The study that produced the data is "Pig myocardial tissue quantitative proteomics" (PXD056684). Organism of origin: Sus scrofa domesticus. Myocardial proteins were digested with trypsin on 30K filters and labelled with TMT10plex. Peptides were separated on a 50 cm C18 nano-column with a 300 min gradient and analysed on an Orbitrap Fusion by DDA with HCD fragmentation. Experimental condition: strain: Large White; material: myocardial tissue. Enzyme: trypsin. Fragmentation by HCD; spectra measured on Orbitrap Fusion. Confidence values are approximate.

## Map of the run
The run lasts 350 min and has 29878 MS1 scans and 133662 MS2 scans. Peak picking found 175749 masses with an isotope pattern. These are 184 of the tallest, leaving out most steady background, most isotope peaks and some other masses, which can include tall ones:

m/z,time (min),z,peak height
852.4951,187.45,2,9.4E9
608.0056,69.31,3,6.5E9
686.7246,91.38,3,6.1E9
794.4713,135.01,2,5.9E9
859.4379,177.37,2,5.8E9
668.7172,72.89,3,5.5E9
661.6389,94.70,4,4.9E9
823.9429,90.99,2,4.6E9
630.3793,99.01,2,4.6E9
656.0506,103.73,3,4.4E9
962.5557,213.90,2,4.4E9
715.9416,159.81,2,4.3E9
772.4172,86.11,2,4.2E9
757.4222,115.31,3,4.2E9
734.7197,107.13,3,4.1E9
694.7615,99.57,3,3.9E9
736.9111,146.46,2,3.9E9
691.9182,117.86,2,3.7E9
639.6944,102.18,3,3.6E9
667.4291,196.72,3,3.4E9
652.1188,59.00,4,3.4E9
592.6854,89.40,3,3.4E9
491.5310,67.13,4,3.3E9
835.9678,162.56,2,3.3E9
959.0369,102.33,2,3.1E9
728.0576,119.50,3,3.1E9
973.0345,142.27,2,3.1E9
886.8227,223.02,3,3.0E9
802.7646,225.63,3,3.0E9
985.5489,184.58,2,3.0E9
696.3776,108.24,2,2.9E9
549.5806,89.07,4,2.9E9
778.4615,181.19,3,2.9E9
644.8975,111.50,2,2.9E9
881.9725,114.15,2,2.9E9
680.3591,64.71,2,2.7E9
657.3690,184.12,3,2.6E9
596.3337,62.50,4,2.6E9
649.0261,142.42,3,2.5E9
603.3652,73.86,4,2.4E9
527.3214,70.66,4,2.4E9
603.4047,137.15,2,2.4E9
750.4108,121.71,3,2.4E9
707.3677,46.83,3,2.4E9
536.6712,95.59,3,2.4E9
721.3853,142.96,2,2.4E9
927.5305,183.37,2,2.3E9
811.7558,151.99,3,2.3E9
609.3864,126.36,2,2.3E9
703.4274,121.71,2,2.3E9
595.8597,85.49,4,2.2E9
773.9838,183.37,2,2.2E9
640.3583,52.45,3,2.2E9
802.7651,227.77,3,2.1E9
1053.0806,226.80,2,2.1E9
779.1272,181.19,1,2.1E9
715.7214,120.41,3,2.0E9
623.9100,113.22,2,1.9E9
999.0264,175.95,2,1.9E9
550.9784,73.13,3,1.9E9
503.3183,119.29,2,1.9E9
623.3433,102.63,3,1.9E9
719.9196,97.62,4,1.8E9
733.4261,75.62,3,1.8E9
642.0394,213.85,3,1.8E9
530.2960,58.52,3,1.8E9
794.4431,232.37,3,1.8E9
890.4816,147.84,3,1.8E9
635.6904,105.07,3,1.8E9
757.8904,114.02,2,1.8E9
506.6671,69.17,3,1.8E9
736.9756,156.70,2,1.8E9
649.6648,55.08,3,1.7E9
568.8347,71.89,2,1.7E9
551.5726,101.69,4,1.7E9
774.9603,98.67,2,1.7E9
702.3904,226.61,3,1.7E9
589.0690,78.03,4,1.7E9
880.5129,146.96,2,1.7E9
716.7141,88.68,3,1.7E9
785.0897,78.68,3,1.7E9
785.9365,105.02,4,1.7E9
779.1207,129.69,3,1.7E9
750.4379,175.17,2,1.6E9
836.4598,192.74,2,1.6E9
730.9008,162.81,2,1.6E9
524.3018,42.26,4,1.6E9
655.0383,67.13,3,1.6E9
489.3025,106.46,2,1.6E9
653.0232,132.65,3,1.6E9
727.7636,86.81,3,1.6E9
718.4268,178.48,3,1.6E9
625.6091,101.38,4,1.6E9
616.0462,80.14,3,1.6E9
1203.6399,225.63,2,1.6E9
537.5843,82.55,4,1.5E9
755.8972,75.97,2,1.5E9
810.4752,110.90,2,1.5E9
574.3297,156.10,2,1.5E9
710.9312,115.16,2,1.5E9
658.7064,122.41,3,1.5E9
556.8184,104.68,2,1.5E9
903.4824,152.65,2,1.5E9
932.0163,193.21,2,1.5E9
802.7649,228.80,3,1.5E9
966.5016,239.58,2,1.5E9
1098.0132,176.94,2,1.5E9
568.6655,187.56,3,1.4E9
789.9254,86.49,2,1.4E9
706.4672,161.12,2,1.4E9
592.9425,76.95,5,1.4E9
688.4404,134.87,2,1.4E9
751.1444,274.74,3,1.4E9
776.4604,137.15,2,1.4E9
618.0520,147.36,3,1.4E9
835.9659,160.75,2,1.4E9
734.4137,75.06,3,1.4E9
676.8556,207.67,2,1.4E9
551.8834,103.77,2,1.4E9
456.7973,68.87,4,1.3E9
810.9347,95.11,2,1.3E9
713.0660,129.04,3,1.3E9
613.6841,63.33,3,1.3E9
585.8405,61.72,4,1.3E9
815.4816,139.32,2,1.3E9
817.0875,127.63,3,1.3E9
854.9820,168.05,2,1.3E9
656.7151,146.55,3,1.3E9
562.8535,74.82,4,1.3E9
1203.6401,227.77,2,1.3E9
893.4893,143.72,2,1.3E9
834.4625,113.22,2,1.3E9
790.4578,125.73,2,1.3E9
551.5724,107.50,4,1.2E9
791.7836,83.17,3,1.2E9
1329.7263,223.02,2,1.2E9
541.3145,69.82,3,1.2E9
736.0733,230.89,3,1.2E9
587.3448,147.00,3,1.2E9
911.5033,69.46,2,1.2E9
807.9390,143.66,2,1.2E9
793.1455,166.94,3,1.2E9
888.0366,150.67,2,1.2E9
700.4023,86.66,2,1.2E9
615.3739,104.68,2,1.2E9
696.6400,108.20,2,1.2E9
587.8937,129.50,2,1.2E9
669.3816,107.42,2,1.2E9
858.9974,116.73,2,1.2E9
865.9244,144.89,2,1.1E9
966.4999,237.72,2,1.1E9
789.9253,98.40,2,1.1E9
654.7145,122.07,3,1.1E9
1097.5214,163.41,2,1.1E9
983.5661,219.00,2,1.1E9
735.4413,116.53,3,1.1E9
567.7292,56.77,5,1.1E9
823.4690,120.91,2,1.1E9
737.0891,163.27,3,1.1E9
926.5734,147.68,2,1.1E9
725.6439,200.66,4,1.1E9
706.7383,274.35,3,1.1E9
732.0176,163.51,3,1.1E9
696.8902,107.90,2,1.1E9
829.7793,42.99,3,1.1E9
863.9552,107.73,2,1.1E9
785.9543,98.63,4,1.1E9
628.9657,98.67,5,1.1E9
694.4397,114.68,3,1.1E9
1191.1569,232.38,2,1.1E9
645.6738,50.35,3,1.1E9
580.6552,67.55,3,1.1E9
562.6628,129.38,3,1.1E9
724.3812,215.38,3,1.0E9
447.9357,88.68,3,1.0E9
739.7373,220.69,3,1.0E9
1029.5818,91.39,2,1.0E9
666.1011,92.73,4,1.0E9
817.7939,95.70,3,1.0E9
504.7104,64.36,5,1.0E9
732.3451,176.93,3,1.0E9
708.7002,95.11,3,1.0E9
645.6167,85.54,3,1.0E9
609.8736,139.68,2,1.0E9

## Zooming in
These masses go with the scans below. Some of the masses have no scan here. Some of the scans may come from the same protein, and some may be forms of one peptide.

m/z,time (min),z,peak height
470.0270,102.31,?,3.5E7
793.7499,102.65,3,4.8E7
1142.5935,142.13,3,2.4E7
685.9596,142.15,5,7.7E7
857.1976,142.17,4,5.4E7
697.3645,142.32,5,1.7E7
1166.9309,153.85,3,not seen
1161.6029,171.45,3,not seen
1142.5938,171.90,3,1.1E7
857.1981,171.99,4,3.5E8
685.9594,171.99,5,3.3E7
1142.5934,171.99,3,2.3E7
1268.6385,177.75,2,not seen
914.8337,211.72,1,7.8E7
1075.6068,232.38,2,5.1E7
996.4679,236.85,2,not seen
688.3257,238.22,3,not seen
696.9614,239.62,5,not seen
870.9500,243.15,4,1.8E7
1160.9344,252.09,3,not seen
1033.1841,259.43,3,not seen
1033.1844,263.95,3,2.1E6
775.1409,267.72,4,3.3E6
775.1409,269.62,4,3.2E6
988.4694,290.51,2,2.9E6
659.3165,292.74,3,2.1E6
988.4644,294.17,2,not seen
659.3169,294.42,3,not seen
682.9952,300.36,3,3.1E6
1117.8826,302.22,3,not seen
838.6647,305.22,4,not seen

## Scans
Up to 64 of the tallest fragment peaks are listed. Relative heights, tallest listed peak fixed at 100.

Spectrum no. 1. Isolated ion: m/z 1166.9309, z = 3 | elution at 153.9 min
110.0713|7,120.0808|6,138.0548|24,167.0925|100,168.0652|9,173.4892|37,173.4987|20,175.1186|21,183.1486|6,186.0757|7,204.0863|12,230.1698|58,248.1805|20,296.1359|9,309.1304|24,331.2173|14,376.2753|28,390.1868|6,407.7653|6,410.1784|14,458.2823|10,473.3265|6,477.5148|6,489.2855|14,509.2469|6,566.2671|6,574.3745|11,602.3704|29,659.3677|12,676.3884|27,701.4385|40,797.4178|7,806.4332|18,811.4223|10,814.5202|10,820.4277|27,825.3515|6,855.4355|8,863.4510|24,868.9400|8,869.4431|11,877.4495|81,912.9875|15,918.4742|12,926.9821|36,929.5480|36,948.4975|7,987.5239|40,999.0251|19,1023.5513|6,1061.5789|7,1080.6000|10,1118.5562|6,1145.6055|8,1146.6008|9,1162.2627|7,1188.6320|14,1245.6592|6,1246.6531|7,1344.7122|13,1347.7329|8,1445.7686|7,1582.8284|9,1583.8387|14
Putative IDs:
1) (tmt)-TTGIVLDSGDGVTH(cam)NVPIYEGYALPHAIM(ox)R 30%
2) (tmt)-TTGIVLDSGDGVTH(cam)NVPIYEGYALP(ox)HAIMR 5%
Too few site-determining ions to place the modification firmly.
Protein: Actin, alpha skeletal muscle (ACTA1, P68137), if the peptide is right
Assignments for the leading candidate:
immonium H: 110.0713
y_1: 175.1186
cleaved tag: 230.1698
b_1: 331.2173
int(TH(cam)N): 410.1784
b_3: 489.2855
int(VTH(cam)N): 509.2469
a_4: 574.3745
b_4: 602.3704
y_6-64: 676.3884
b_5: 701.4385
b_14-18^2: 811.4223
b_6: 814.5202
b_14^2: 820.4277
b_15-17^2: 868.9400
b_15-17^2 13C: 869.4431
b_15^2: 877.4495
b_16-17^2: 918.4742
b_16^2: 926.9821
b_7: 929.5480
y_10-64: 1080.6000
precursor-64^3: 1145.6055
b_10: 1188.6320
b_11: 1245.6592
b_11 13C: 1246.6531
b_12: 1344.7122
b_13: 1445.7686
y_14-64: 1582.8284
y_14-64 13C: 1583.8387

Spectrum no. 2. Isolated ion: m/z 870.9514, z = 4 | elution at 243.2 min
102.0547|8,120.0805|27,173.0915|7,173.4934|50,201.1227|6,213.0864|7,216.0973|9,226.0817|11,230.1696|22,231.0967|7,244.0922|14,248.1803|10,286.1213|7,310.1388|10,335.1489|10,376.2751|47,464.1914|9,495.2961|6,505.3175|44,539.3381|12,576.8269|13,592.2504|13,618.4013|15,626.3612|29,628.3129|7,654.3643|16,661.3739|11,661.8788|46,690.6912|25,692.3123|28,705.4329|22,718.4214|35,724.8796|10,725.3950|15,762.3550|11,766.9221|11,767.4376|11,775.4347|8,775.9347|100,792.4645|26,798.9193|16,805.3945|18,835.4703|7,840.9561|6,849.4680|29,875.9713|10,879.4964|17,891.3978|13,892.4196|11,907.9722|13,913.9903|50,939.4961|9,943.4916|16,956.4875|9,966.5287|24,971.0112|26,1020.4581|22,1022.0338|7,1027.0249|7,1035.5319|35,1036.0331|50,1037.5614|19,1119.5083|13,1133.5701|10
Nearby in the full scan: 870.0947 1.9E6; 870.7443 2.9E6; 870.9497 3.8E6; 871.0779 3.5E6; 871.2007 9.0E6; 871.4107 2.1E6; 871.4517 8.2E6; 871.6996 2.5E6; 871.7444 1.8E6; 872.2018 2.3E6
Putative IDs:
1) (tmt)-EK(tmt)LC(cam)YVALDFENEMATAASSSSLEK(tmt) 99%
Protein: Actin, alpha skeletal muscle (ACTA1, P68137)
Assignments:
immonium E: 102.0547
immonium F: 120.0805
int(AT): 173.0915
int(SL): 201.1227
int(EN-28): 216.0973
int(EN-18): 226.0817
cleaved tag: 230.1696
int(EN): 244.0922
y_1: 376.2751
b_4^2: 495.2961
y_2: 505.3175
b_5^2: 576.8269
y_3: 618.4013
b_6^2: 626.3612
b_7^2: 661.8788
y_4: 705.4329
b_8^2: 718.4214
b_9-18^2: 766.9221
y_5-17: 775.4347
b_9^2: 775.9347
y_5: 792.4645
b_10-17^2: 840.9561
b_10^2: 849.4680
y_6: 879.4964
b_11^2: 913.9903
y_7: 966.5287
b_12^2: 971.0112
b_13-17^2: 1027.0249
b_13^2: 1035.5319
b_13^2 13C: 1036.0331
y_8: 1037.5614

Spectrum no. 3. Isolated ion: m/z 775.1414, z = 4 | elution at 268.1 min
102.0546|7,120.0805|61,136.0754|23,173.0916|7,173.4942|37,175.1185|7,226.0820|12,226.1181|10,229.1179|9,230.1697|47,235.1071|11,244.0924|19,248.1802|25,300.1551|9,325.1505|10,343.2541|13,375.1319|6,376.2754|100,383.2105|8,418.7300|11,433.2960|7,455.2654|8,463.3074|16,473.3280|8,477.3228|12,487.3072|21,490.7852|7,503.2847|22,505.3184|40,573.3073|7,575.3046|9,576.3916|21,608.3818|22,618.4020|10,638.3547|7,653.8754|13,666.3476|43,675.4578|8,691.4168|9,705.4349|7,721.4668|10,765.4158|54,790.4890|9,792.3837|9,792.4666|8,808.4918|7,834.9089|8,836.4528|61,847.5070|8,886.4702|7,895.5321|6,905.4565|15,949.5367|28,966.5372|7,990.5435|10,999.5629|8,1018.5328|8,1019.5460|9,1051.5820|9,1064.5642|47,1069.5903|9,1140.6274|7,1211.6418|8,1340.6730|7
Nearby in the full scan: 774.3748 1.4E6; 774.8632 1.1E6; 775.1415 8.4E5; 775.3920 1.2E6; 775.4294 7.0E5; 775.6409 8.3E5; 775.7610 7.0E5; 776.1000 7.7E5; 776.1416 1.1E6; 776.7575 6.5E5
Putative IDs:
1) (tmt)-LC(cam)YVALDFENEM(ox)ATAASSSSLEK(tmt)S 90%
Protein: Actin, alpha skeletal muscle (ACTA1, P68137)
Assignments:
immonium E: 102.0546
immonium F: 120.0805
immonium Y: 136.0754
cleaved tag: 230.1697
int(ALD): 300.1551
b_1: 343.2541
y_2: 463.3074
b_2: 503.2847
a_3: 638.3547
b_3: 666.3476
y_4: 705.4349
b_4: 765.4158
y_5: 792.4666
b_5: 836.4528
b_6: 949.5367
y_7: 966.5372
b_7: 1064.5642
b_8: 1211.6418
b_9: 1340.6730

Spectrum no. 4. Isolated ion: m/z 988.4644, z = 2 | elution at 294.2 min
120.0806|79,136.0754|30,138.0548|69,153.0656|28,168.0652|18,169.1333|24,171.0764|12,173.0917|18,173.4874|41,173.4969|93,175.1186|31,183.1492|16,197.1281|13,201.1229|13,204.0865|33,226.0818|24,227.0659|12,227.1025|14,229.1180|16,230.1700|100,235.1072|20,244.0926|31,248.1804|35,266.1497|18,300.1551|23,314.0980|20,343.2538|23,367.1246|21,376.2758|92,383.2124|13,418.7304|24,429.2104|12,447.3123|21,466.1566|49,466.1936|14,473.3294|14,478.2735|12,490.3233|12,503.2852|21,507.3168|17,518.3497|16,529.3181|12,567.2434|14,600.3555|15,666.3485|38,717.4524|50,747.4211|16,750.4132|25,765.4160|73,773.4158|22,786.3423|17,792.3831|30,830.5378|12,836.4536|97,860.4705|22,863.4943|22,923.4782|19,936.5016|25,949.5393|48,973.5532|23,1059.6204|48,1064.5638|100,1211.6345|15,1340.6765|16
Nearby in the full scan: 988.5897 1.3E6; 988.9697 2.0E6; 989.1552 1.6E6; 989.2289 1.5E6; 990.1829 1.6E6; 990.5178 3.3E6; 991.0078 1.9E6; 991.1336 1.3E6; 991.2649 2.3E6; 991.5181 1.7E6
Relative to scan 3, this peptide measures about 1121.62 Da lighter. The peaks in common include scan 3's b_2, b_3, b_4, b_5, b_6, b_7, b_8 and b_9.
Putative IDs:
1) (tmt)-LC(cam)YVALDFENEMATA 99%
Protein: Actin, alpha skeletal muscle (ACTA1, P68137)
Assignments:
immonium F: 120.0806
immonium Y: 136.0754
y_2-18: 173.0917
cleaved tag: 230.1700
int(ALD): 300.1551
b_1: 343.2538
b_2: 503.2852
b_3: 666.3485
b_4: 765.4160
b_5: 836.4536
b_6: 949.5393
b_7: 1064.5638
b_8: 1211.6345
b_9: 1340.6765

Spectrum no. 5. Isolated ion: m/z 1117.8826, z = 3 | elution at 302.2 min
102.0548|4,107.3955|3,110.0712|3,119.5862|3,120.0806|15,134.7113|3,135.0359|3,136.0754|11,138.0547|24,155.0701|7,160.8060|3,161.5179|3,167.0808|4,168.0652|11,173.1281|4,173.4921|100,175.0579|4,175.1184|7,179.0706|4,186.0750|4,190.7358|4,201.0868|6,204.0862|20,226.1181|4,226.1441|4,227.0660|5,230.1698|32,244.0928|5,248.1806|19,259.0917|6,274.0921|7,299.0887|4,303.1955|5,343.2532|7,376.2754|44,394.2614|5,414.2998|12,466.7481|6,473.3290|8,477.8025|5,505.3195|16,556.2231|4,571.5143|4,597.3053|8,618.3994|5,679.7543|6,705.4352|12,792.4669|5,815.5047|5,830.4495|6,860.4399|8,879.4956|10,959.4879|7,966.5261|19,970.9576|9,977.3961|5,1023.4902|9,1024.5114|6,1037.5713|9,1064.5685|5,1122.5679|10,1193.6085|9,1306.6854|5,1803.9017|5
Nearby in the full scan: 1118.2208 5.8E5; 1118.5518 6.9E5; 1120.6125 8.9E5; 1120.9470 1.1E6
Relative to scan 2, the neutral mass is about 129.15 Da lighter. Recurring here: that scan's y_1, y_2, y_3, y_4, y_5, y_6, y_7 and y_8. Moved by the same mass, divided by the ion's charge: scan 2's b_7^2 to 597.3053, b_13^2 to 970.9576.
Putative IDs:
1) (tmt)-EK(succ)LC(cam)YVALDFENEMATAASSSSLEK(tmt) 90%
Protein: Actin, alpha skeletal muscle (ACTA1, P68137)
Assignments:
immonium E: 102.0548
immonium F: 120.0806
immonium Y: 136.0754
cleaved tag: 230.1698
y_1: 376.2754
y_2: 505.3195
b_7^2: 597.3053
y_3: 618.3994
y_4: 705.4352
y_5: 792.4669
b_4: 860.4399
y_6: 879.4956
y_7: 966.5261
b_13^2: 970.9576
b_5: 1023.4902
y_8: 1037.5713
b_6: 1122.5679
b_7: 1193.6085
b_8: 1306.6854

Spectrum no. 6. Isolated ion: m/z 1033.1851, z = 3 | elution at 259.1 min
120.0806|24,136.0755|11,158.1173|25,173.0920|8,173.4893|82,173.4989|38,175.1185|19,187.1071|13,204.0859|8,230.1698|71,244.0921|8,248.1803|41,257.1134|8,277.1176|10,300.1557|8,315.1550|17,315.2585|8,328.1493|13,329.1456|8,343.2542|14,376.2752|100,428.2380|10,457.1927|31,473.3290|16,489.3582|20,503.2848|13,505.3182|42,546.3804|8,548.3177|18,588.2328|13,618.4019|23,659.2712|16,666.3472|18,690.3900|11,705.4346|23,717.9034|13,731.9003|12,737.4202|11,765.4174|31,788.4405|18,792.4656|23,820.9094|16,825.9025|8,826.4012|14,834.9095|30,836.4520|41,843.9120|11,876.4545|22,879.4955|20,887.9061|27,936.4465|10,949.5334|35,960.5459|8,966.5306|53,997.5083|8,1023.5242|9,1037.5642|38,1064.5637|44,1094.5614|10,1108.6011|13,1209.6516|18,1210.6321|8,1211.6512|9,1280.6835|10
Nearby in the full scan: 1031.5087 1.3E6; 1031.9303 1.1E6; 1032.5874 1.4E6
Same neutral mass as scan 3, in a different charge state, but 9 min earlier. The peaks in common include that scan's b_3, b_4, b_5, b_6, b_7, y_4, y_5 and y_7.
Putative IDs:
1) (tmt)-LC(cam)YVALDFENEM(ox)ATAASSSSLEK(tmt)S 90%
Protein: Actin, alpha skeletal muscle (ACTA1, P68137)
Assignments:
immonium F: 120.0806
immonium Y: 136.0755
cleaved tag: 230.1698
int(ALD): 300.1557
a_1: 315.2585
b_1: 343.2542
b_2: 503.2848
b_3: 666.3472
y_4: 705.4346
a_4: 737.4202
b_4: 765.4174
y_5: 792.4656
b_5: 836.4520
y_6: 879.4955
b_6: 949.5334
y_7: 966.5306
b_7: 1064.5637

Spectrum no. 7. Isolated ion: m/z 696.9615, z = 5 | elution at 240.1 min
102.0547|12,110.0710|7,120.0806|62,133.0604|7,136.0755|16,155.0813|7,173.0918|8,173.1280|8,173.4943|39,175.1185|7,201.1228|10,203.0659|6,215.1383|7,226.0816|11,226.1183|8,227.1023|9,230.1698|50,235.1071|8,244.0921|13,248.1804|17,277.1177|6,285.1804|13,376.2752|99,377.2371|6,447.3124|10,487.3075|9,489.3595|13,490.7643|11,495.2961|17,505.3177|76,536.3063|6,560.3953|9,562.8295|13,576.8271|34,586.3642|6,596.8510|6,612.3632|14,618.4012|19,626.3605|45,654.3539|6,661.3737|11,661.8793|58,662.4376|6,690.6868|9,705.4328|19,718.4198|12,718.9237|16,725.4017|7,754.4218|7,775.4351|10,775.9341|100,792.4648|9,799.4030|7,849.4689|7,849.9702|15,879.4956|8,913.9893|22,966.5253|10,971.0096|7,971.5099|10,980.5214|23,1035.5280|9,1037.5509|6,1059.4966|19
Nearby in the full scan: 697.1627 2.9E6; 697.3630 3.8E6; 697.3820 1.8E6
The same neutral mass as scan 2, in a different charge state, but 3 min earlier. Recurring here: that scan's b_13^2, y_1, y_2, y_3, y_4, y_5, y_6 and y_7.
Putative IDs:
1) (tmt)-EK(tmt)LC(cam)YVALDFENEMATAASSSSLEK(tmt) 99%
Protein: Actin, alpha skeletal muscle (ACTA1, P68137)
Assignments:
immonium E: 102.0547
immonium F: 120.0806
immonium Y: 136.0755
int(AT-18): 155.0813
int(AT): 173.0918
int(SL-28): 173.1280
int(SL): 201.1228
int(EN-18): 226.0816
cleaved tag: 230.1698
int(EN): 244.0921
int(FE): 277.1177
y_1: 376.2752
y_2-18: 487.3075
b_4^2: 495.2961
y_2: 505.3177
b_5^2: 576.8271
y_3: 618.4012
b_6^2: 626.3605
b_7^2: 661.8793
y_4: 705.4328
b_8^2: 718.4198
b_8^2 13C: 718.9237
y_5-17: 775.4351
b_9^2: 775.9341
y_5: 792.4648
b_10^2: 849.4689
y_6: 879.4956
b_11^2: 913.9893
y_7: 966.5253
b_12^2: 971.0096
b_12^2 13C: 971.5099
b_13^2: 1035.5280

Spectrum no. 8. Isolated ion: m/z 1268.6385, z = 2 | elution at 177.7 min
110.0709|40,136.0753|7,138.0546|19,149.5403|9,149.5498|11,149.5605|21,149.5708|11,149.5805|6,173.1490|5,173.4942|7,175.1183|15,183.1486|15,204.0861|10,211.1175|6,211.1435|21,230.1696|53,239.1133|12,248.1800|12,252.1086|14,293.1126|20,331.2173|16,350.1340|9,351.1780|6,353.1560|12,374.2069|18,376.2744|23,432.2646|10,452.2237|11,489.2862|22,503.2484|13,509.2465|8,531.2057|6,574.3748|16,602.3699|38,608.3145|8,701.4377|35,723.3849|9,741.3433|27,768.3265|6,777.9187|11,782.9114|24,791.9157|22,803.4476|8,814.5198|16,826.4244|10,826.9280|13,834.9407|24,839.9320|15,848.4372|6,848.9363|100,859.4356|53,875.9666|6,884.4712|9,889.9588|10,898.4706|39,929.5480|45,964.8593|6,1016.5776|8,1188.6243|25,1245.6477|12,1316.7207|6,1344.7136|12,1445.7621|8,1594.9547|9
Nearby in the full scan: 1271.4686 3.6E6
Putative IDs:
1) (tmt)-TTGIVLDSGDGVTHNVPIYEGY 99%
Protein: Actin, alpha skeletal muscle (ACTA1, P68137)
Assignments:
immonium H: 110.0709
immonium Y: 136.0753
int(PI-28): 183.1486
int(TH-28): 211.1175
int(PI): 211.1435
cleaved tag: 230.1696
int(TH): 239.1133
int(HN): 252.1086
int(YE): 293.1126
b_1: 331.2173
y_3-18: 350.1340
int(HNV): 351.1780
int(THN): 353.1560
int(PIY): 374.2069
b_2: 432.2646
int(VTHN): 452.2237
b_3: 489.2862
int(PIYE): 503.2484
y_4: 531.2057
a_4: 574.3748
b_4: 602.3699
b_5: 701.4377
y_6: 741.3433
b_14-18^2: 782.9114
b_14^2: 791.9157
b_6: 814.5198
b_15-18^2: 839.9320
b_15^2: 848.9363
b_16-17^2: 889.9588
b_16^2: 898.4706
b_7: 929.5480
b_8: 1016.5776
b_10: 1188.6243
b_11: 1245.6477
a_12: 1316.7207
b_12: 1344.7136
b_13: 1445.7621

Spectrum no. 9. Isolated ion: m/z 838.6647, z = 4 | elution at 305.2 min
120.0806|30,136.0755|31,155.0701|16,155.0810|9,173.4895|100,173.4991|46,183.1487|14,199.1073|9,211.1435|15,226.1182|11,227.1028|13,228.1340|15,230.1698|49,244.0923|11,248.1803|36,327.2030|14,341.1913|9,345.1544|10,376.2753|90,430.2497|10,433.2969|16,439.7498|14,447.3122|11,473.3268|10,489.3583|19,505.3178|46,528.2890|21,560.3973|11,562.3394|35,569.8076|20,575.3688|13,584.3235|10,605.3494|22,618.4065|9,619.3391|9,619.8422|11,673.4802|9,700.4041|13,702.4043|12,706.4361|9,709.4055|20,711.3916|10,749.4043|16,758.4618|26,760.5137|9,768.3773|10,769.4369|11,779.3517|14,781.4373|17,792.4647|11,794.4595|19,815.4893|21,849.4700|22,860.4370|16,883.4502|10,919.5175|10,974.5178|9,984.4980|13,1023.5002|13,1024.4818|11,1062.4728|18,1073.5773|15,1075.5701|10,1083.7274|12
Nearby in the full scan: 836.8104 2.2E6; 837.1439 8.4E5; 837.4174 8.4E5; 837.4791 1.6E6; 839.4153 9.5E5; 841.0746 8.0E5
Putative IDs:
1) (tmt)-EK(succ)LC(cam)YVALDFENEMATAASSSSLEK(tmt) 40%
Protein: Actin, alpha skeletal muscle (ACTA1, P68137), if the peptide is right
Assignments:
immonium F: 120.0806
immonium Y: 136.0755
cleaved tag: 230.1698
y_1: 376.2753
y_2: 505.3178
y_3: 618.4065
b_3: 700.4041
y_5: 792.4647
b_4: 860.4370
b_5: 1023.5002

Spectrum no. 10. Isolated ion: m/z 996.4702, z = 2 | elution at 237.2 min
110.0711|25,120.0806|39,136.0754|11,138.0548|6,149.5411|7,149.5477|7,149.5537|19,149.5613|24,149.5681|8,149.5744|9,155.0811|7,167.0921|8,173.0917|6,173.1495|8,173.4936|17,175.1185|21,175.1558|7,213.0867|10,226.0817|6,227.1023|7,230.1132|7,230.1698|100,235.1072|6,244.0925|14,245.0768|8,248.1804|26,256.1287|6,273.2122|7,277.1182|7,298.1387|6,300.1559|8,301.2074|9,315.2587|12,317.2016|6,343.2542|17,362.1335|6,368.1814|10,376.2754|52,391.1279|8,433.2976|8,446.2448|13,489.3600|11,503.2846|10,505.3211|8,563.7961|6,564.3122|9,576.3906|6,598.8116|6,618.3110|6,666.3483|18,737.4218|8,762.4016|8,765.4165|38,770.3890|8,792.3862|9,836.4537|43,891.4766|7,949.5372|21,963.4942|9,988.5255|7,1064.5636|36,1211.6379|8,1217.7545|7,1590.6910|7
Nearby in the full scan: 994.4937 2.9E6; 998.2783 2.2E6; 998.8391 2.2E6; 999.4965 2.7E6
Relative to scan 4, the neutral mass is about 16.01 Da heavier. The peaks in common include that scan's b_1, b_2, b_3, b_4, b_5, b_6, b_7 and b_8.
Putative IDs:
1) (tmt)-LC(cam)YVALDFENEM(ox)ATA 99%
Protein: Actin, alpha skeletal muscle (ACTA1, P68137)
Assignments:
immonium F: 120.0806
immonium Y: 136.0754
y_2-18: 173.0917
cleaved tag: 230.1698
int(ALD): 300.1559
a_1: 315.2587
b_1: 343.2542
int(NEM(ox)): 391.1279
b_2: 503.2846
b_3: 666.3483
a_4: 737.4218
b_4: 765.4165
b_5: 836.4537
b_6: 949.5372
b_7: 1064.5636
b_8: 1211.6379

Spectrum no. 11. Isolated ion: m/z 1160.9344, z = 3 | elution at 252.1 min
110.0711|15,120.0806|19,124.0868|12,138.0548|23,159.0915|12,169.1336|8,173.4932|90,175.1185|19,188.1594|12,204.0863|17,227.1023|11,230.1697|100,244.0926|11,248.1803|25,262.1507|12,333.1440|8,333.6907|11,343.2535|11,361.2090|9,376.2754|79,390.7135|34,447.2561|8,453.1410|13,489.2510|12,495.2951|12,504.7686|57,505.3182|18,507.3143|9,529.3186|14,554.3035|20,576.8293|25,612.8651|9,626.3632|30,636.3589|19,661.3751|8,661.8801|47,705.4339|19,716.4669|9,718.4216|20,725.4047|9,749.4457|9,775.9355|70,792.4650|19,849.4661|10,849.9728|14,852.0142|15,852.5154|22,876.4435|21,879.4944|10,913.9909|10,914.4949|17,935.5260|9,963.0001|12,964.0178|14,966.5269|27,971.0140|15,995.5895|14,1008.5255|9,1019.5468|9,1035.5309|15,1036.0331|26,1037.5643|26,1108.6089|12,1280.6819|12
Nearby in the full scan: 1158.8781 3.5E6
Same neutral mass as scan 2, in a different charge state, but 9 min later. Shared peaks include that scan's b_13^2, y_1, y_2, y_4, y_5, y_6, y_7 and y_8.
Putative IDs:
1) (tmt)-EK(tmt)LC(cam)YVALDFENEMATAASSSSLEK(tmt) 99%
Protein: Actin, alpha skeletal muscle (ACTA1, P68137)
Assignments:
immonium F: 120.0806
cleaved tag: 230.1697
y_1: 376.2754
int(YVAL): 447.2561
b_4^2: 495.2951
y_2: 505.3182
b_5^2: 576.8293
b_6^2: 626.3632
b_7^2: 661.8801
y_4: 705.4339
b_2: 716.4669
b_8^2: 718.4216
b_9^2: 775.9355
y_5: 792.4650
b_10^2: 849.4661
b_10^2 13C: 849.9728
y_6: 879.4944
b_11^2: 913.9909
b_11^2 13C: 914.4949
y_7: 966.5269
b_12^2: 971.0140
y_8-18: 1019.5468
b_13^2: 1035.5309
b_13^2 13C: 1036.0331
y_8: 1037.5643
y_9: 1108.6089
y_11: 1280.6819
Likely also present: (tmt)-NSMTVNWEEPEYDGGSPVTGYWLEMK(tmt) (3+, m/z 1159.88): y_2 507.3143, y_3 636.3589, y_4 749.4457, b_6 876.4435, y_5 935.5260

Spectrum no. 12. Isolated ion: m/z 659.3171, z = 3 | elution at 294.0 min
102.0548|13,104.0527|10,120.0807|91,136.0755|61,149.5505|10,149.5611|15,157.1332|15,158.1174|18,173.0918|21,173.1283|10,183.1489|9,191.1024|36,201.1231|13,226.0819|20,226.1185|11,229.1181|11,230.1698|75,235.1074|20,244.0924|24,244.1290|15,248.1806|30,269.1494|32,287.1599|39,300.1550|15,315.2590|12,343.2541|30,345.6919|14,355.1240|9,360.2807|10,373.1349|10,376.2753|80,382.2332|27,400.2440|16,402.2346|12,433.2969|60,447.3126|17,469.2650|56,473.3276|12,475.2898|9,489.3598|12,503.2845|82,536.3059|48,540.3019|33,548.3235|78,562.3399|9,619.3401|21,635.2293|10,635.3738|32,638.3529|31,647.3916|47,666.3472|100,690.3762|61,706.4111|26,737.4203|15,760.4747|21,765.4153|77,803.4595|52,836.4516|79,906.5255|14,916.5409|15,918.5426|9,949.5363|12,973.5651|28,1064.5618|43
Same neutral mass as scan 4, at another charge and at about the same time. Recurring here: that scan's b_1, b_2, b_3, b_4, b_5, b_6 and b_7.
Putative IDs:
1) (tmt)-LC(cam)YVALDFENEMATA 99%
Protein: Actin, alpha skeletal muscle (ACTA1, P68137)
Assignments:
immonium E: 102.0548
immonium M: 104.0527
immonium F: 120.0807
immonium Y: 136.0755
y_2-18: 173.0918
y_2: 191.1024
cleaved tag: 230.1698
y_3-18: 244.1290
int(ALD): 300.1550
a_1: 315.2590
b_1: 343.2541
int(ENE-18): 355.1240
int(ENE): 373.1349
a_2: 475.2898
b_2: 503.2845
a_3: 638.3529
b_3: 666.3472
a_4: 737.4203
b_4: 765.4153
b_5: 836.4516
b_6: 949.5363
b_7: 1064.5618

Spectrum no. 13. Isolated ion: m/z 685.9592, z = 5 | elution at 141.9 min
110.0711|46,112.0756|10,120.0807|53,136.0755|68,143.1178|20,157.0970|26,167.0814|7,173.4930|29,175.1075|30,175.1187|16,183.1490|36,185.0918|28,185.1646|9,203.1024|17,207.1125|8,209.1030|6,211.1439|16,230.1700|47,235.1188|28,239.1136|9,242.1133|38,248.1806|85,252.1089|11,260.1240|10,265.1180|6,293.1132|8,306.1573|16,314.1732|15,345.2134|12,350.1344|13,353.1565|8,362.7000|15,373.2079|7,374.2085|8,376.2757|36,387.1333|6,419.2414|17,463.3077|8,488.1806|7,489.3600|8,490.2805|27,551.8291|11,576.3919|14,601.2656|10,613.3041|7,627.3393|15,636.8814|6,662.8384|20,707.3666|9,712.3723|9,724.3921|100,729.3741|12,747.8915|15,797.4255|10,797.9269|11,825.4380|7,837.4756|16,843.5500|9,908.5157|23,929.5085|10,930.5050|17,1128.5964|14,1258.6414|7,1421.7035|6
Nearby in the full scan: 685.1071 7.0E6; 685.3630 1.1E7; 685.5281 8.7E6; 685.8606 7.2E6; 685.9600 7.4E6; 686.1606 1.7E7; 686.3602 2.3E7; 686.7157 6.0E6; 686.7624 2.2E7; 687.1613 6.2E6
Putative IDs:
1) (tmt)-TTGIVLDSGDGVTHNVPIYEGYALPHAIMR 90%
Protein: Actin, alpha skeletal muscle (ACTA1, P68137)
Assignments:
immonium H: 110.0711
immonium Y: 136.0755
y_1: 175.1187
cleaved tag: 230.1700
y_2: 306.1573
y_5^2: 314.1732
int(YEG): 350.1344
int(THN): 353.1565
y_6^2: 362.7000
int(PIY): 374.2085
y_3: 419.2414
y_4: 490.2805
y_5: 627.3393
y_6-17: 707.3666
y_6: 724.3921
y_7: 837.4756
y_8: 908.5157
y_10: 1128.5964

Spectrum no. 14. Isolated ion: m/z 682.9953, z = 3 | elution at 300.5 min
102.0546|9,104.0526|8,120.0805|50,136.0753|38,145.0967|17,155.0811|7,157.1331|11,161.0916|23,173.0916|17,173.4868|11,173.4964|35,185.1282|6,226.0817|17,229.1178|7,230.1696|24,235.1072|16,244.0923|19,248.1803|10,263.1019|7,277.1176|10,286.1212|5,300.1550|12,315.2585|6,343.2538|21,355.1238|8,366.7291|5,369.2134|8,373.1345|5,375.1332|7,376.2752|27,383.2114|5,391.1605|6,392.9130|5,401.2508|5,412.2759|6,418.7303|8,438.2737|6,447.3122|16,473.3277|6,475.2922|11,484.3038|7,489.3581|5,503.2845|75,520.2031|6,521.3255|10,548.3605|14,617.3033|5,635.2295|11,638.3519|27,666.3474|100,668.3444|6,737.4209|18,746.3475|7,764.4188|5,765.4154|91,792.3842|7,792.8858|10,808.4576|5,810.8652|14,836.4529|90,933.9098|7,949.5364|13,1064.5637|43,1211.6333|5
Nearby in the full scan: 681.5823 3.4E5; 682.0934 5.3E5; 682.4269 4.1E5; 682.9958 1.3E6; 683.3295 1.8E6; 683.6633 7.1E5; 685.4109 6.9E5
Compared with scan 12, this peptide measures about 71.03 Da heavier. The peaks in common include that scan's b_1, b_2, b_3, b_4, b_5, b_6 and b_7.
Putative IDs:
1) (tmt)-LC(cam)YVALDFENEMATAA 99%
Protein: Actin, alpha skeletal muscle (ACTA1, P68137)
Assignments:
immonium E: 102.0546
immonium M: 104.0526
immonium F: 120.0805
immonium Y: 136.0753
int(AT-28): 145.0967
int(AT-18): 155.0811
int(AL-28): 157.1331
y_2: 161.0916
int(AT): 173.0916
int(AL): 185.1282
int(EN-18): 226.0817
int(LD): 229.1178
cleaved tag: 230.1696
int(DF-28): 235.1072
int(EN): 244.0923
int(DF): 263.1019
int(FE): 277.1176
int(ALD): 300.1550
a_1: 315.2585
b_1: 343.2538
int(ENE-18): 355.1238
int(ENE): 373.1345
int(NEM): 375.1332
int(FEN): 391.1605
a_2: 475.2922
b_2: 503.2845
int(FENE): 520.2031
a_3: 638.3519
b_3: 666.3474
a_4: 737.4209
b_4: 765.4154
a_5: 808.4576
b_5: 836.4529
b_6: 949.5364
b_7: 1064.5637
b_8: 1211.6333

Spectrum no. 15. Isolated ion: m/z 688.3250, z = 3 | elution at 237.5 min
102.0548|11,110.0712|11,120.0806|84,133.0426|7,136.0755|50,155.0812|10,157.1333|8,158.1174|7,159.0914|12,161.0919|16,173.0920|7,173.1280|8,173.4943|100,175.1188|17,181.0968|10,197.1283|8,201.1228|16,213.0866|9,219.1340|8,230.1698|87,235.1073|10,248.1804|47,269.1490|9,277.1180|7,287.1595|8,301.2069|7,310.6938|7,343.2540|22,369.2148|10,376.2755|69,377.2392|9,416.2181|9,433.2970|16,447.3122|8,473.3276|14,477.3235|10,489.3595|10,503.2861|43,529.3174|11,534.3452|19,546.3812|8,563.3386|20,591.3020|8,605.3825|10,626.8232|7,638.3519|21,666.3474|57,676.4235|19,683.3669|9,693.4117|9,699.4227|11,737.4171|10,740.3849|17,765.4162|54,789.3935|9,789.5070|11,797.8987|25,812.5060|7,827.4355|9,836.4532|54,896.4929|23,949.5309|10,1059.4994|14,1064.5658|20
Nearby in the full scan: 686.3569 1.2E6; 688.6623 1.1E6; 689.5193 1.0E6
Compared with scan 14, this peptide measures about 15.99 Da heavier. Shared peaks include that scan's b_1, b_2, b_3, b_4, b_5, b_6, b_7 and y_2.
Putative IDs:
1) (tmt)-LC(cam)YVALDFENEM(ox)ATAA 99%
Protein: Actin, alpha skeletal muscle (ACTA1, P68137)
Assignments:
immonium E: 102.0548
immonium F: 120.0806
immonium C(cam): 133.0426
immonium Y: 136.0755
y_2: 161.0919
cleaved tag: 230.1698
b_1: 343.2540
b_2: 503.2861
a_3: 638.3519
b_3: 666.3474
a_4: 737.4171
b_4: 765.4162
b_5: 836.4532
b_6: 949.5309
b_7: 1064.5658

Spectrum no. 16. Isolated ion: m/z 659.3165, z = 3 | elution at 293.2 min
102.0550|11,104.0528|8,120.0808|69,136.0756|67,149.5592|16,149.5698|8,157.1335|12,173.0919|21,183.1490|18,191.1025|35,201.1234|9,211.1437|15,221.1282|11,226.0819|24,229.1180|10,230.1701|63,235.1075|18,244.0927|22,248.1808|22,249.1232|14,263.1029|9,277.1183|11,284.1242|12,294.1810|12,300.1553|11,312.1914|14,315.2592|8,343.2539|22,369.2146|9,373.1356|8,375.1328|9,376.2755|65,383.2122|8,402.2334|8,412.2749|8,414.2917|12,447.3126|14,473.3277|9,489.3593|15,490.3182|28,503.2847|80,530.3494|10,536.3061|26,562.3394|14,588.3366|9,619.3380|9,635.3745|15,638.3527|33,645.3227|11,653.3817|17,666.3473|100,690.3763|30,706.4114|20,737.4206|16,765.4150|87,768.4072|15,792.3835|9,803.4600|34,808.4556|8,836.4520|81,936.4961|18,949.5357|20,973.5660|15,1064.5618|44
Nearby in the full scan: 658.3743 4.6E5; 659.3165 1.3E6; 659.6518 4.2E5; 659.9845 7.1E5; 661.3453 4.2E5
Same precursor as scan 12. Shared peaks include scan 12's b_1, b_2, b_3, b_4, b_5, b_6, b_7 and y_2.
Putative IDs:
1) (tmt)-LC(cam)YVALDFENEMATA 99%
Protein: Actin, alpha skeletal muscle (ACTA1, P68137)
Assignments:
immonium E: 102.0550
immonium M: 104.0528
immonium F: 120.0808
immonium Y: 136.0756
y_2-18: 173.0919
y_2: 191.1025
int(LD-28): 201.1234
int(EN-18): 226.0819
int(LD): 229.1180
cleaved tag: 230.1701
int(DF-28): 235.1075
int(EN): 244.0927
int(FE-28): 249.1232
int(DF): 263.1029
int(FE): 277.1183
int(ALD): 300.1553
a_1: 315.2592
b_1: 343.2539
int(ENE): 373.1356
int(NEM): 375.1328
b_2: 503.2847
a_3: 638.3527
b_3: 666.3473
a_4: 737.4206
b_4: 765.4150
a_5: 808.4556
b_5: 836.4520
b_6: 949.5357
b_7: 1064.5618

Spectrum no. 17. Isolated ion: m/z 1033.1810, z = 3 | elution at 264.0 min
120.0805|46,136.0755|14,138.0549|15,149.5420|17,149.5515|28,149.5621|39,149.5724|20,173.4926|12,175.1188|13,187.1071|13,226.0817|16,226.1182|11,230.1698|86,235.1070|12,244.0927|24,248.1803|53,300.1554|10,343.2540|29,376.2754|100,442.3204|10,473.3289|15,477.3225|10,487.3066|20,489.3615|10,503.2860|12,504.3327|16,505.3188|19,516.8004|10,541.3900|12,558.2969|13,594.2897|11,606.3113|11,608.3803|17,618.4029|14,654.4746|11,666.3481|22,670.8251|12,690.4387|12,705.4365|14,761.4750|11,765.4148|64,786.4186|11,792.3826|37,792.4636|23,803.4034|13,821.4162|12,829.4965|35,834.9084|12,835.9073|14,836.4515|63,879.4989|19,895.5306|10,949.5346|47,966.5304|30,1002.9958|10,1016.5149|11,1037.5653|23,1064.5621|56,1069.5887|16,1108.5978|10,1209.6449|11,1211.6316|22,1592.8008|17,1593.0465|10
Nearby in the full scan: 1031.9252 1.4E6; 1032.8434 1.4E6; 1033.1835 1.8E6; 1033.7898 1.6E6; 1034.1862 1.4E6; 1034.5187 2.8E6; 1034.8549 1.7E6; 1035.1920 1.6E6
The same precursor as scan 6, but 5 min later. Recurring here: that scan's b_4, b_5, b_6, b_7, y_4, y_5, y_6 and y_7.
Putative IDs:
1) (tmt)-LC(cam)YVALDFENEM(ox)ATAASSSSLEK(tmt)S 90%
Protein: Actin, alpha skeletal muscle (ACTA1, P68137)
Assignments:
immonium F: 120.0805
immonium Y: 136.0755
cleaved tag: 230.1698
int(ALD): 300.1554
b_1: 343.2540
b_2: 503.2860
b_3: 666.3481
y_4: 705.4365
b_4: 765.4148
y_5: 792.4636
b_5: 836.4515
y_6: 879.4989
b_6: 949.5346
y_7: 966.5304
b_7: 1064.5621
b_8: 1211.6316

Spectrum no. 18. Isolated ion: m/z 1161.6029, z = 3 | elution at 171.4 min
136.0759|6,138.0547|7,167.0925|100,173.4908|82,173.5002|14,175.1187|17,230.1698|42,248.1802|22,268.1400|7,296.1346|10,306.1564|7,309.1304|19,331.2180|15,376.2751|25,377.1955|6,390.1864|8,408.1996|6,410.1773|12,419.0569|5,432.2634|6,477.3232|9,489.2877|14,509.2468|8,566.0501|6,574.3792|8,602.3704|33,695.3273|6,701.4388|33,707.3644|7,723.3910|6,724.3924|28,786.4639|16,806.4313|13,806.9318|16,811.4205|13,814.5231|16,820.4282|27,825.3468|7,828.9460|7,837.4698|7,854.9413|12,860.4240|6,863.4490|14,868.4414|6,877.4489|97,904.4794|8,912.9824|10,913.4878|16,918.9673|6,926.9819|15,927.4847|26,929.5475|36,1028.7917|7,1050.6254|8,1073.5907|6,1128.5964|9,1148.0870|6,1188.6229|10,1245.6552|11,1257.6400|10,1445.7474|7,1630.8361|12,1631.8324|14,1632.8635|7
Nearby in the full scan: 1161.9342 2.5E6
Relative to scan 13, the neutral mass is about 57.03 Da heavier. Recurring here: that scan's y_1, y_2, y_6, y_7 and y_10.
Putative IDs:
1) (tmt)-TTGIVLDSGDGVTH(cam)NVPIYEGYALPHAIMR 75%
Protein: Actin, alpha skeletal muscle (ACTA1, P68137), if the peptide is right
Assignments:
immonium Y: 136.0759
y_1: 175.1187
cleaved tag: 230.1698
int(TH(cam)-28): 268.1400
int(TH(cam)): 296.1346
y_2: 306.1564
int(H(cam)N): 309.1304
b_1: 331.2180
int(H(cam)NV): 408.1996
int(TH(cam)N): 410.1773
b_2: 432.2634
b_3: 489.2877
int(VTH(cam)N): 509.2468
a_4: 574.3792
b_4: 602.3704
b_5: 701.4388
y_6-17: 707.3644
y_6: 724.3924
b_14-18^2: 811.4205
b_6: 814.5231
b_14^2: 820.4282
y_7: 837.4698
b_15-18^2: 868.4414
b_15^2: 877.4489
b_16^2: 926.9819
b_16^2 13C: 927.4847
b_7: 929.5475
b_9: 1073.5907
y_10: 1128.5964
y_20^2: 1148.0870
b_10: 1188.6229
b_11: 1245.6552
y_11: 1257.6400
y_14: 1630.8361
y_14 13C: 1631.8324

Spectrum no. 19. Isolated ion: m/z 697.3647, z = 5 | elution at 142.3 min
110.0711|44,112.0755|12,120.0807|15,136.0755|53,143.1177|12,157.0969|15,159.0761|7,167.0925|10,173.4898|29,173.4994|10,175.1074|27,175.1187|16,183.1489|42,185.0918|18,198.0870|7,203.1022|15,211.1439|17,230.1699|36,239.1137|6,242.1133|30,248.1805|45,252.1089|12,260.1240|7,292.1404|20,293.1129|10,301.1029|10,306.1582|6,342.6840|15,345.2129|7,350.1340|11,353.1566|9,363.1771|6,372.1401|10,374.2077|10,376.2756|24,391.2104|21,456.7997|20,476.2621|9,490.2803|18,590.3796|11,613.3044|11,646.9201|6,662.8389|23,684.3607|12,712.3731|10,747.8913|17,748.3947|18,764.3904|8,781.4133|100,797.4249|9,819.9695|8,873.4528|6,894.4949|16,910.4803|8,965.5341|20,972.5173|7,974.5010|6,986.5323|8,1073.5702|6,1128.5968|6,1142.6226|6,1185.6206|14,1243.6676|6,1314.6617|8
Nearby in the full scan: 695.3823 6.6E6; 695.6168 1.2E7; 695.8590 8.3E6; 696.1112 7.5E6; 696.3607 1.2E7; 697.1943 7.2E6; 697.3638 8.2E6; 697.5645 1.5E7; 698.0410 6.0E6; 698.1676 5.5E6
Putative IDs:
1) (tmt)-TTGIVLDSGDGVTHNVPIYEGYALPH(cam)AIMR 40%
Protein: Actin, alpha skeletal muscle (ACTA1, P68137), if the peptide is right
Assignments:
immonium H: 110.0711
immonium Y: 136.0755
y_1: 175.1187
cleaved tag: 230.1699
y_2: 306.1582
y_5^2: 342.6840
int(YEG): 350.1340
int(THN): 353.1566
int(PH(cam)A): 363.1771
int(PIY): 374.2077
y_6^2: 391.2104
int(ALPH(cam)): 476.2621
y_4: 490.2803
y_5: 684.3607
y_6-17: 764.3904
y_6: 781.4133
y_7: 894.4949
y_8: 965.5341
y_9: 1128.5968
y_10: 1185.6206
y_11: 1314.6617

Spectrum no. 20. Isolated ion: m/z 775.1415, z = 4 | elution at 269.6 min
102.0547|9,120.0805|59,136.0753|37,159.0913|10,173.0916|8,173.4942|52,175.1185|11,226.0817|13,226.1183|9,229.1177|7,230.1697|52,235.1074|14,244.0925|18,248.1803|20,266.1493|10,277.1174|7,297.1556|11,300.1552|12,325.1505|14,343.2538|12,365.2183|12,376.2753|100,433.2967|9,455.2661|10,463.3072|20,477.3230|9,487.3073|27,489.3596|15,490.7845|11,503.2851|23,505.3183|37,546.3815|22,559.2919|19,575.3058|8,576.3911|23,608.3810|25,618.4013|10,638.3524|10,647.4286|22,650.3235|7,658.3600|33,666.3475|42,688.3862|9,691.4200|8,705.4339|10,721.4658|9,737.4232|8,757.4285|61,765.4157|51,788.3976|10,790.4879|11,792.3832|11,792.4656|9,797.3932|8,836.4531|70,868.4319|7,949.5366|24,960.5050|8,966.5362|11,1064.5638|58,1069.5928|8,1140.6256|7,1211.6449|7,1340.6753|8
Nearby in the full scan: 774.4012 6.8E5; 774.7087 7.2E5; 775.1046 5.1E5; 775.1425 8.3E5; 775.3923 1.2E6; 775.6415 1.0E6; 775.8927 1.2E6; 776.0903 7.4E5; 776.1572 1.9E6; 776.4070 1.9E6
Same precursor as scan 3, but 2 min later. Recurring here: scan 3's b_5, b_6, b_7, b_9, y_2, y_4, y_5 and y_7.
Putative IDs:
1) (tmt)-LC(cam)YVALDFENEM(ox)ATAASSSSLEK(tmt)S 90%
Protein: Actin, alpha skeletal muscle (ACTA1, P68137)
Assignments:
immonium E: 102.0547
immonium F: 120.0805
immonium Y: 136.0753
cleaved tag: 230.1697
int(ALD): 300.1552
b_1: 343.2538
y_2: 463.3072
b_2: 503.2851
a_3: 638.3524
b_3: 666.3475
y_4: 705.4339
a_4: 737.4232
b_4: 765.4157
y_5: 792.4656
b_5: 836.4531
b_6: 949.5366
y_7: 966.5362
b_7: 1064.5638
b_9: 1340.6753

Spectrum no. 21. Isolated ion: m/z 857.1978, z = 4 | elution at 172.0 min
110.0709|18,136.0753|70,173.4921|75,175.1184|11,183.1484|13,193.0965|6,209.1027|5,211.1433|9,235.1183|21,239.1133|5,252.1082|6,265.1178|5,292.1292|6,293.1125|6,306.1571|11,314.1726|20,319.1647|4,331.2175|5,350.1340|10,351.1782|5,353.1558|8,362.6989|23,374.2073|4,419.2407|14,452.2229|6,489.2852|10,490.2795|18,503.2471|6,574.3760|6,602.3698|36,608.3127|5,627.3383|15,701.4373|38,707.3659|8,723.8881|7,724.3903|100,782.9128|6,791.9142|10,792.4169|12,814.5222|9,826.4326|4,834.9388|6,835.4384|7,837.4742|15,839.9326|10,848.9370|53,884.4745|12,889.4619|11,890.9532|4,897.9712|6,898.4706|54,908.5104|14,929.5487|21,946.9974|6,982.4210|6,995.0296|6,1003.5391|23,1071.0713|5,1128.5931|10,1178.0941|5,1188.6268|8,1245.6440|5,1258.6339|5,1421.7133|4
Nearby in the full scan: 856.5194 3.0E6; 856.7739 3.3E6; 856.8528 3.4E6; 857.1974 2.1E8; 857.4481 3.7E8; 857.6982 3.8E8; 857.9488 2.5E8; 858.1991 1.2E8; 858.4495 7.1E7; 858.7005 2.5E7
Same neutral mass as scan 13, in a different charge state, but 30 min later. Shared peaks include scan 13's y_4, y_5, y_5^2, y_6, y_6^2, y_7, y_8 and y_10.
Putative IDs:
1) (tmt)-TTGIVLDSGDGVTHNVPIYEGYALPHAIMR 99%
Protein: Actin, alpha skeletal muscle (ACTA1, P68137)
Assignments:
immonium H: 110.0709
immonium Y: 136.0753
y_1: 175.1184
int(PI-28): 183.1484
int(HA): 209.1027
int(PI): 211.1433
int(PH): 235.1183
int(TH): 239.1133
int(HN): 252.1082
int(YE-28): 265.1178
int(GYA): 292.1292
int(YE): 293.1125
y_2: 306.1571
y_5^2: 314.1726
b_1: 331.2175
int(YEG): 350.1340
int(HNV): 351.1782
int(THN): 353.1558
y_6^2: 362.6989
int(PIY): 374.2073
y_3: 419.2407
int(VTHN): 452.2229
b_3: 489.2852
y_4: 490.2795
int(PIYE): 503.2471
a_4: 574.3760
b_4: 602.3698
y_5: 627.3383
b_5: 701.4373
y_6-17: 707.3659
y_6: 724.3903
b_14-18^2: 782.9128
b_14^2: 791.9142
b_14^2 13C: 792.4169
b_6: 814.5222
y_7: 837.4742
b_15-18^2: 839.9326
b_15^2: 848.9370
b_16-18^2: 889.4619
b_16^2: 898.4706
y_8: 908.5104
b_7: 929.5487
b_17^2: 946.9974
b_18-17^2: 995.0296
b_18^2: 1003.5391
y_10: 1128.5931
b_21^2: 1178.0941
b_10: 1188.6268
b_11: 1245.6440

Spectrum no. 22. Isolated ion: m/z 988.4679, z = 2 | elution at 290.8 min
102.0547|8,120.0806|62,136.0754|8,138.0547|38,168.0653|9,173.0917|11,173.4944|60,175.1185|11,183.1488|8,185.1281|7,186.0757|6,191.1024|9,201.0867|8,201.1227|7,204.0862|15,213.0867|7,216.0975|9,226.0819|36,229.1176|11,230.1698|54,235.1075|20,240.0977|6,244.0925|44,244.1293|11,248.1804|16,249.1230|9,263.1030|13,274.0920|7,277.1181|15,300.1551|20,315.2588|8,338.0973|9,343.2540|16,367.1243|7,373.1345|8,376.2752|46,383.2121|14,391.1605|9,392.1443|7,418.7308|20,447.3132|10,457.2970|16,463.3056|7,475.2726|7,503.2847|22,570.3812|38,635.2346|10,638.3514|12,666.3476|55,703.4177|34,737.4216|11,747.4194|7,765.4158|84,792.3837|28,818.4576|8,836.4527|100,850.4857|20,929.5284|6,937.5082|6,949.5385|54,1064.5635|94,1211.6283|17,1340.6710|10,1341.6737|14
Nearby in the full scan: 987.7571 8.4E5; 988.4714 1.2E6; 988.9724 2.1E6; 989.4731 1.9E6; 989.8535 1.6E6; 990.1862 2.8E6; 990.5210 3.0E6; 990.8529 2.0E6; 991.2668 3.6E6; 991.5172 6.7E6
The same neutral mass as scan 16, at another charge, but 2 min earlier. Shared peaks include that scan's b_1, b_2, b_3, b_4, b_5, b_6, b_7 and y_2.
Putative IDs:
1) (tmt)-LC(cam)YVALDFENEMATA 99%
Protein: Actin, alpha skeletal muscle (ACTA1, P68137)
Assignments:
immonium E: 102.0547
immonium F: 120.0806
immonium Y: 136.0754
y_2-18: 173.0917
int(AL): 185.1281
y_2: 191.1024
int(LD-28): 201.1227
int(EN-28): 216.0975
int(EN-18): 226.0819
int(LD): 229.1176
cleaved tag: 230.1698
int(DF-28): 235.1075
int(EN): 244.0925
y_3-18: 244.1293
int(FE-28): 249.1230
int(DF): 263.1030
int(FE): 277.1181
int(ALD): 300.1551
a_1: 315.2588
b_1: 343.2540
int(ENE): 373.1345
int(FEN): 391.1605
int(DFE): 392.1443
b_2: 503.2847
a_3: 638.3514
b_3: 666.3476
a_4: 737.4216
b_4: 765.4158
b_5: 836.4527
b_6: 949.5385
b_7: 1064.5635
b_8: 1211.6283
b_9: 1340.6710
b_9 13C: 1341.6737

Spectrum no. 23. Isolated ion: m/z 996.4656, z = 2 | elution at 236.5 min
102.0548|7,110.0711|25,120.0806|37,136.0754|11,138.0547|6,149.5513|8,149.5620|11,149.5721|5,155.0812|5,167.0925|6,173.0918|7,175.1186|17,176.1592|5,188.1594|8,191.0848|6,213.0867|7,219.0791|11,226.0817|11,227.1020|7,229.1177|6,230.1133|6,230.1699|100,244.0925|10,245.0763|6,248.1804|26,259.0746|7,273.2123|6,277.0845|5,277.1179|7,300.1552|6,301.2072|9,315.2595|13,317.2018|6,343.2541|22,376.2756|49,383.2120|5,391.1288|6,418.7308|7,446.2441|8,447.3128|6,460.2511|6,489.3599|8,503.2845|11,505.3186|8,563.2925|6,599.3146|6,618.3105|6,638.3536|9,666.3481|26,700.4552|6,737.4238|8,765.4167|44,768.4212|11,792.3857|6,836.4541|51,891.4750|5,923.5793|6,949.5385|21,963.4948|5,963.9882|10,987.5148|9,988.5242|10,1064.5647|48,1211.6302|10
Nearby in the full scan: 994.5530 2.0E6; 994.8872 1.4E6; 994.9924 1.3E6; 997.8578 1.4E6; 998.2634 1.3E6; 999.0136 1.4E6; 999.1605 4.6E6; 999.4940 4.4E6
The same precursor as scan 10. Shared peaks include scan 10's b_1, b_2, b_3, b_4, b_5, b_6, b_7 and b_8.
Putative IDs:
1) (tmt)-LC(cam)YVALDFENEM(ox)ATA 99%
Protein: Actin, alpha skeletal muscle (ACTA1, P68137)
Assignments:
immonium E: 102.0548
immonium F: 120.0806
immonium Y: 136.0754
y_2-18: 173.0918
cleaved tag: 230.1699
int(ALD): 300.1552
a_1: 315.2595
b_1: 343.2541
int(NEM(ox)): 391.1288
b_2: 503.2845
a_3: 638.3536
b_3: 666.3481
a_4: 737.4238
b_4: 765.4167
b_5: 836.4541
b_6: 949.5385
b_7: 1064.5647
b_8: 1211.6302

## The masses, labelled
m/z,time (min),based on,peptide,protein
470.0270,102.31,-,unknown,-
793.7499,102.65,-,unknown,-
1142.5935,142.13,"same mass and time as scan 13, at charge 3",(tmt)-TTGIVLDSGDGVTHNVPIYEGYALPHAIMR,ACTA1
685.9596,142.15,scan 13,(tmt)-TTGIVLDSGDGVTHNVPIYEGYALPHAIMR,ACTA1
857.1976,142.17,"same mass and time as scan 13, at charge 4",(tmt)-TTGIVLDSGDGVTHNVPIYEGYALPHAIMR,ACTA1
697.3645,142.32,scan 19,(tmt)-TTGIVLDSGDGVTHNVPIYEGYALPH(cam)AIMR (only a guess),"ACTA1, if the peptide is right"
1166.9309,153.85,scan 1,(tmt)-TTGIVLDSGDGVTH(cam)NVPIYEGYALPHAIM(ox)R (only a guess),"ACTA1, if the peptide is right"
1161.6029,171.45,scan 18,(tmt)-TTGIVLDSGDGVTH(cam)NVPIYEGYALPHAIMR (uncertain),"ACTA1, if the peptide is right"
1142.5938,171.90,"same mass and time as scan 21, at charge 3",(tmt)-TTGIVLDSGDGVTHNVPIYEGYALPHAIMR,ACTA1
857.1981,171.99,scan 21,(tmt)-TTGIVLDSGDGVTHNVPIYEGYALPHAIMR,ACTA1
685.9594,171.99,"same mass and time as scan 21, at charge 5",(tmt)-TTGIVLDSGDGVTHNVPIYEGYALPHAIMR,ACTA1
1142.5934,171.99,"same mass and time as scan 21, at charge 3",(tmt)-TTGIVLDSGDGVTHNVPIYEGYALPHAIMR,ACTA1
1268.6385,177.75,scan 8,(tmt)-TTGIVLDSGDGVTHNVPIYEGY,ACTA1
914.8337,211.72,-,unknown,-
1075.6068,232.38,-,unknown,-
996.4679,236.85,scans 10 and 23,(tmt)-LC(cam)YVALDFENEM(ox)ATA,ACTA1
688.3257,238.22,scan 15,(tmt)-LC(cam)YVALDFENEM(ox)ATAA,ACTA1
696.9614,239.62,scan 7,(tmt)-EK(tmt)LC(cam)YVALDFENEMATAASSSSLEK(tmt),ACTA1
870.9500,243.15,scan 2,(tmt)-EK(tmt)LC(cam)YVALDFENEMATAASSSSLEK(tmt),ACTA1
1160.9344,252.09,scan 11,(tmt)-EK(tmt)LC(cam)YVALDFENEMATAASSSSLEK(tmt),ACTA1
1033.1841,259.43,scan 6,(tmt)-LC(cam)YVALDFENEM(ox)ATAASSSSLEK(tmt)S,ACTA1
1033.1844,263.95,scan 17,(tmt)-LC(cam)YVALDFENEM(ox)ATAASSSSLEK(tmt)S,ACTA1
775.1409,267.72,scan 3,(tmt)-LC(cam)YVALDFENEM(ox)ATAASSSSLEK(tmt)S,ACTA1
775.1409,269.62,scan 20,(tmt)-LC(cam)YVALDFENEM(ox)ATAASSSSLEK(tmt)S,ACTA1
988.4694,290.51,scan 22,(tmt)-LC(cam)YVALDFENEMATA,ACTA1
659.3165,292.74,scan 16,(tmt)-LC(cam)YVALDFENEMATA,ACTA1
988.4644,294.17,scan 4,(tmt)-LC(cam)YVALDFENEMATA,ACTA1
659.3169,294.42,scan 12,(tmt)-LC(cam)YVALDFENEMATA,ACTA1
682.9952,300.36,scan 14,(tmt)-LC(cam)YVALDFENEMATAA,ACTA1
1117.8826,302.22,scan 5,(tmt)-EK(succ)LC(cam)YVALDFENEMATAASSSSLEK(tmt),ACTA1
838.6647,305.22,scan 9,(tmt)-EK(succ)LC(cam)YVALDFENEMATAASSSSLEK(tmt) (only a guess),"ACTA1, if the peptide is right"

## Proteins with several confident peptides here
- Scans 2, 3, 4, 5, 6, 7, 8, 10, 11, 12, 13, 14, 15, 16, 17, 20, 21, 22 and 23: 6 peptides of Actin, alpha skeletal muscle (ACTA1, P68137). These scans cover residues 150-179 and 216-241 of its 377 residues. Scans 1, 9, 18 and 19 may belong here too.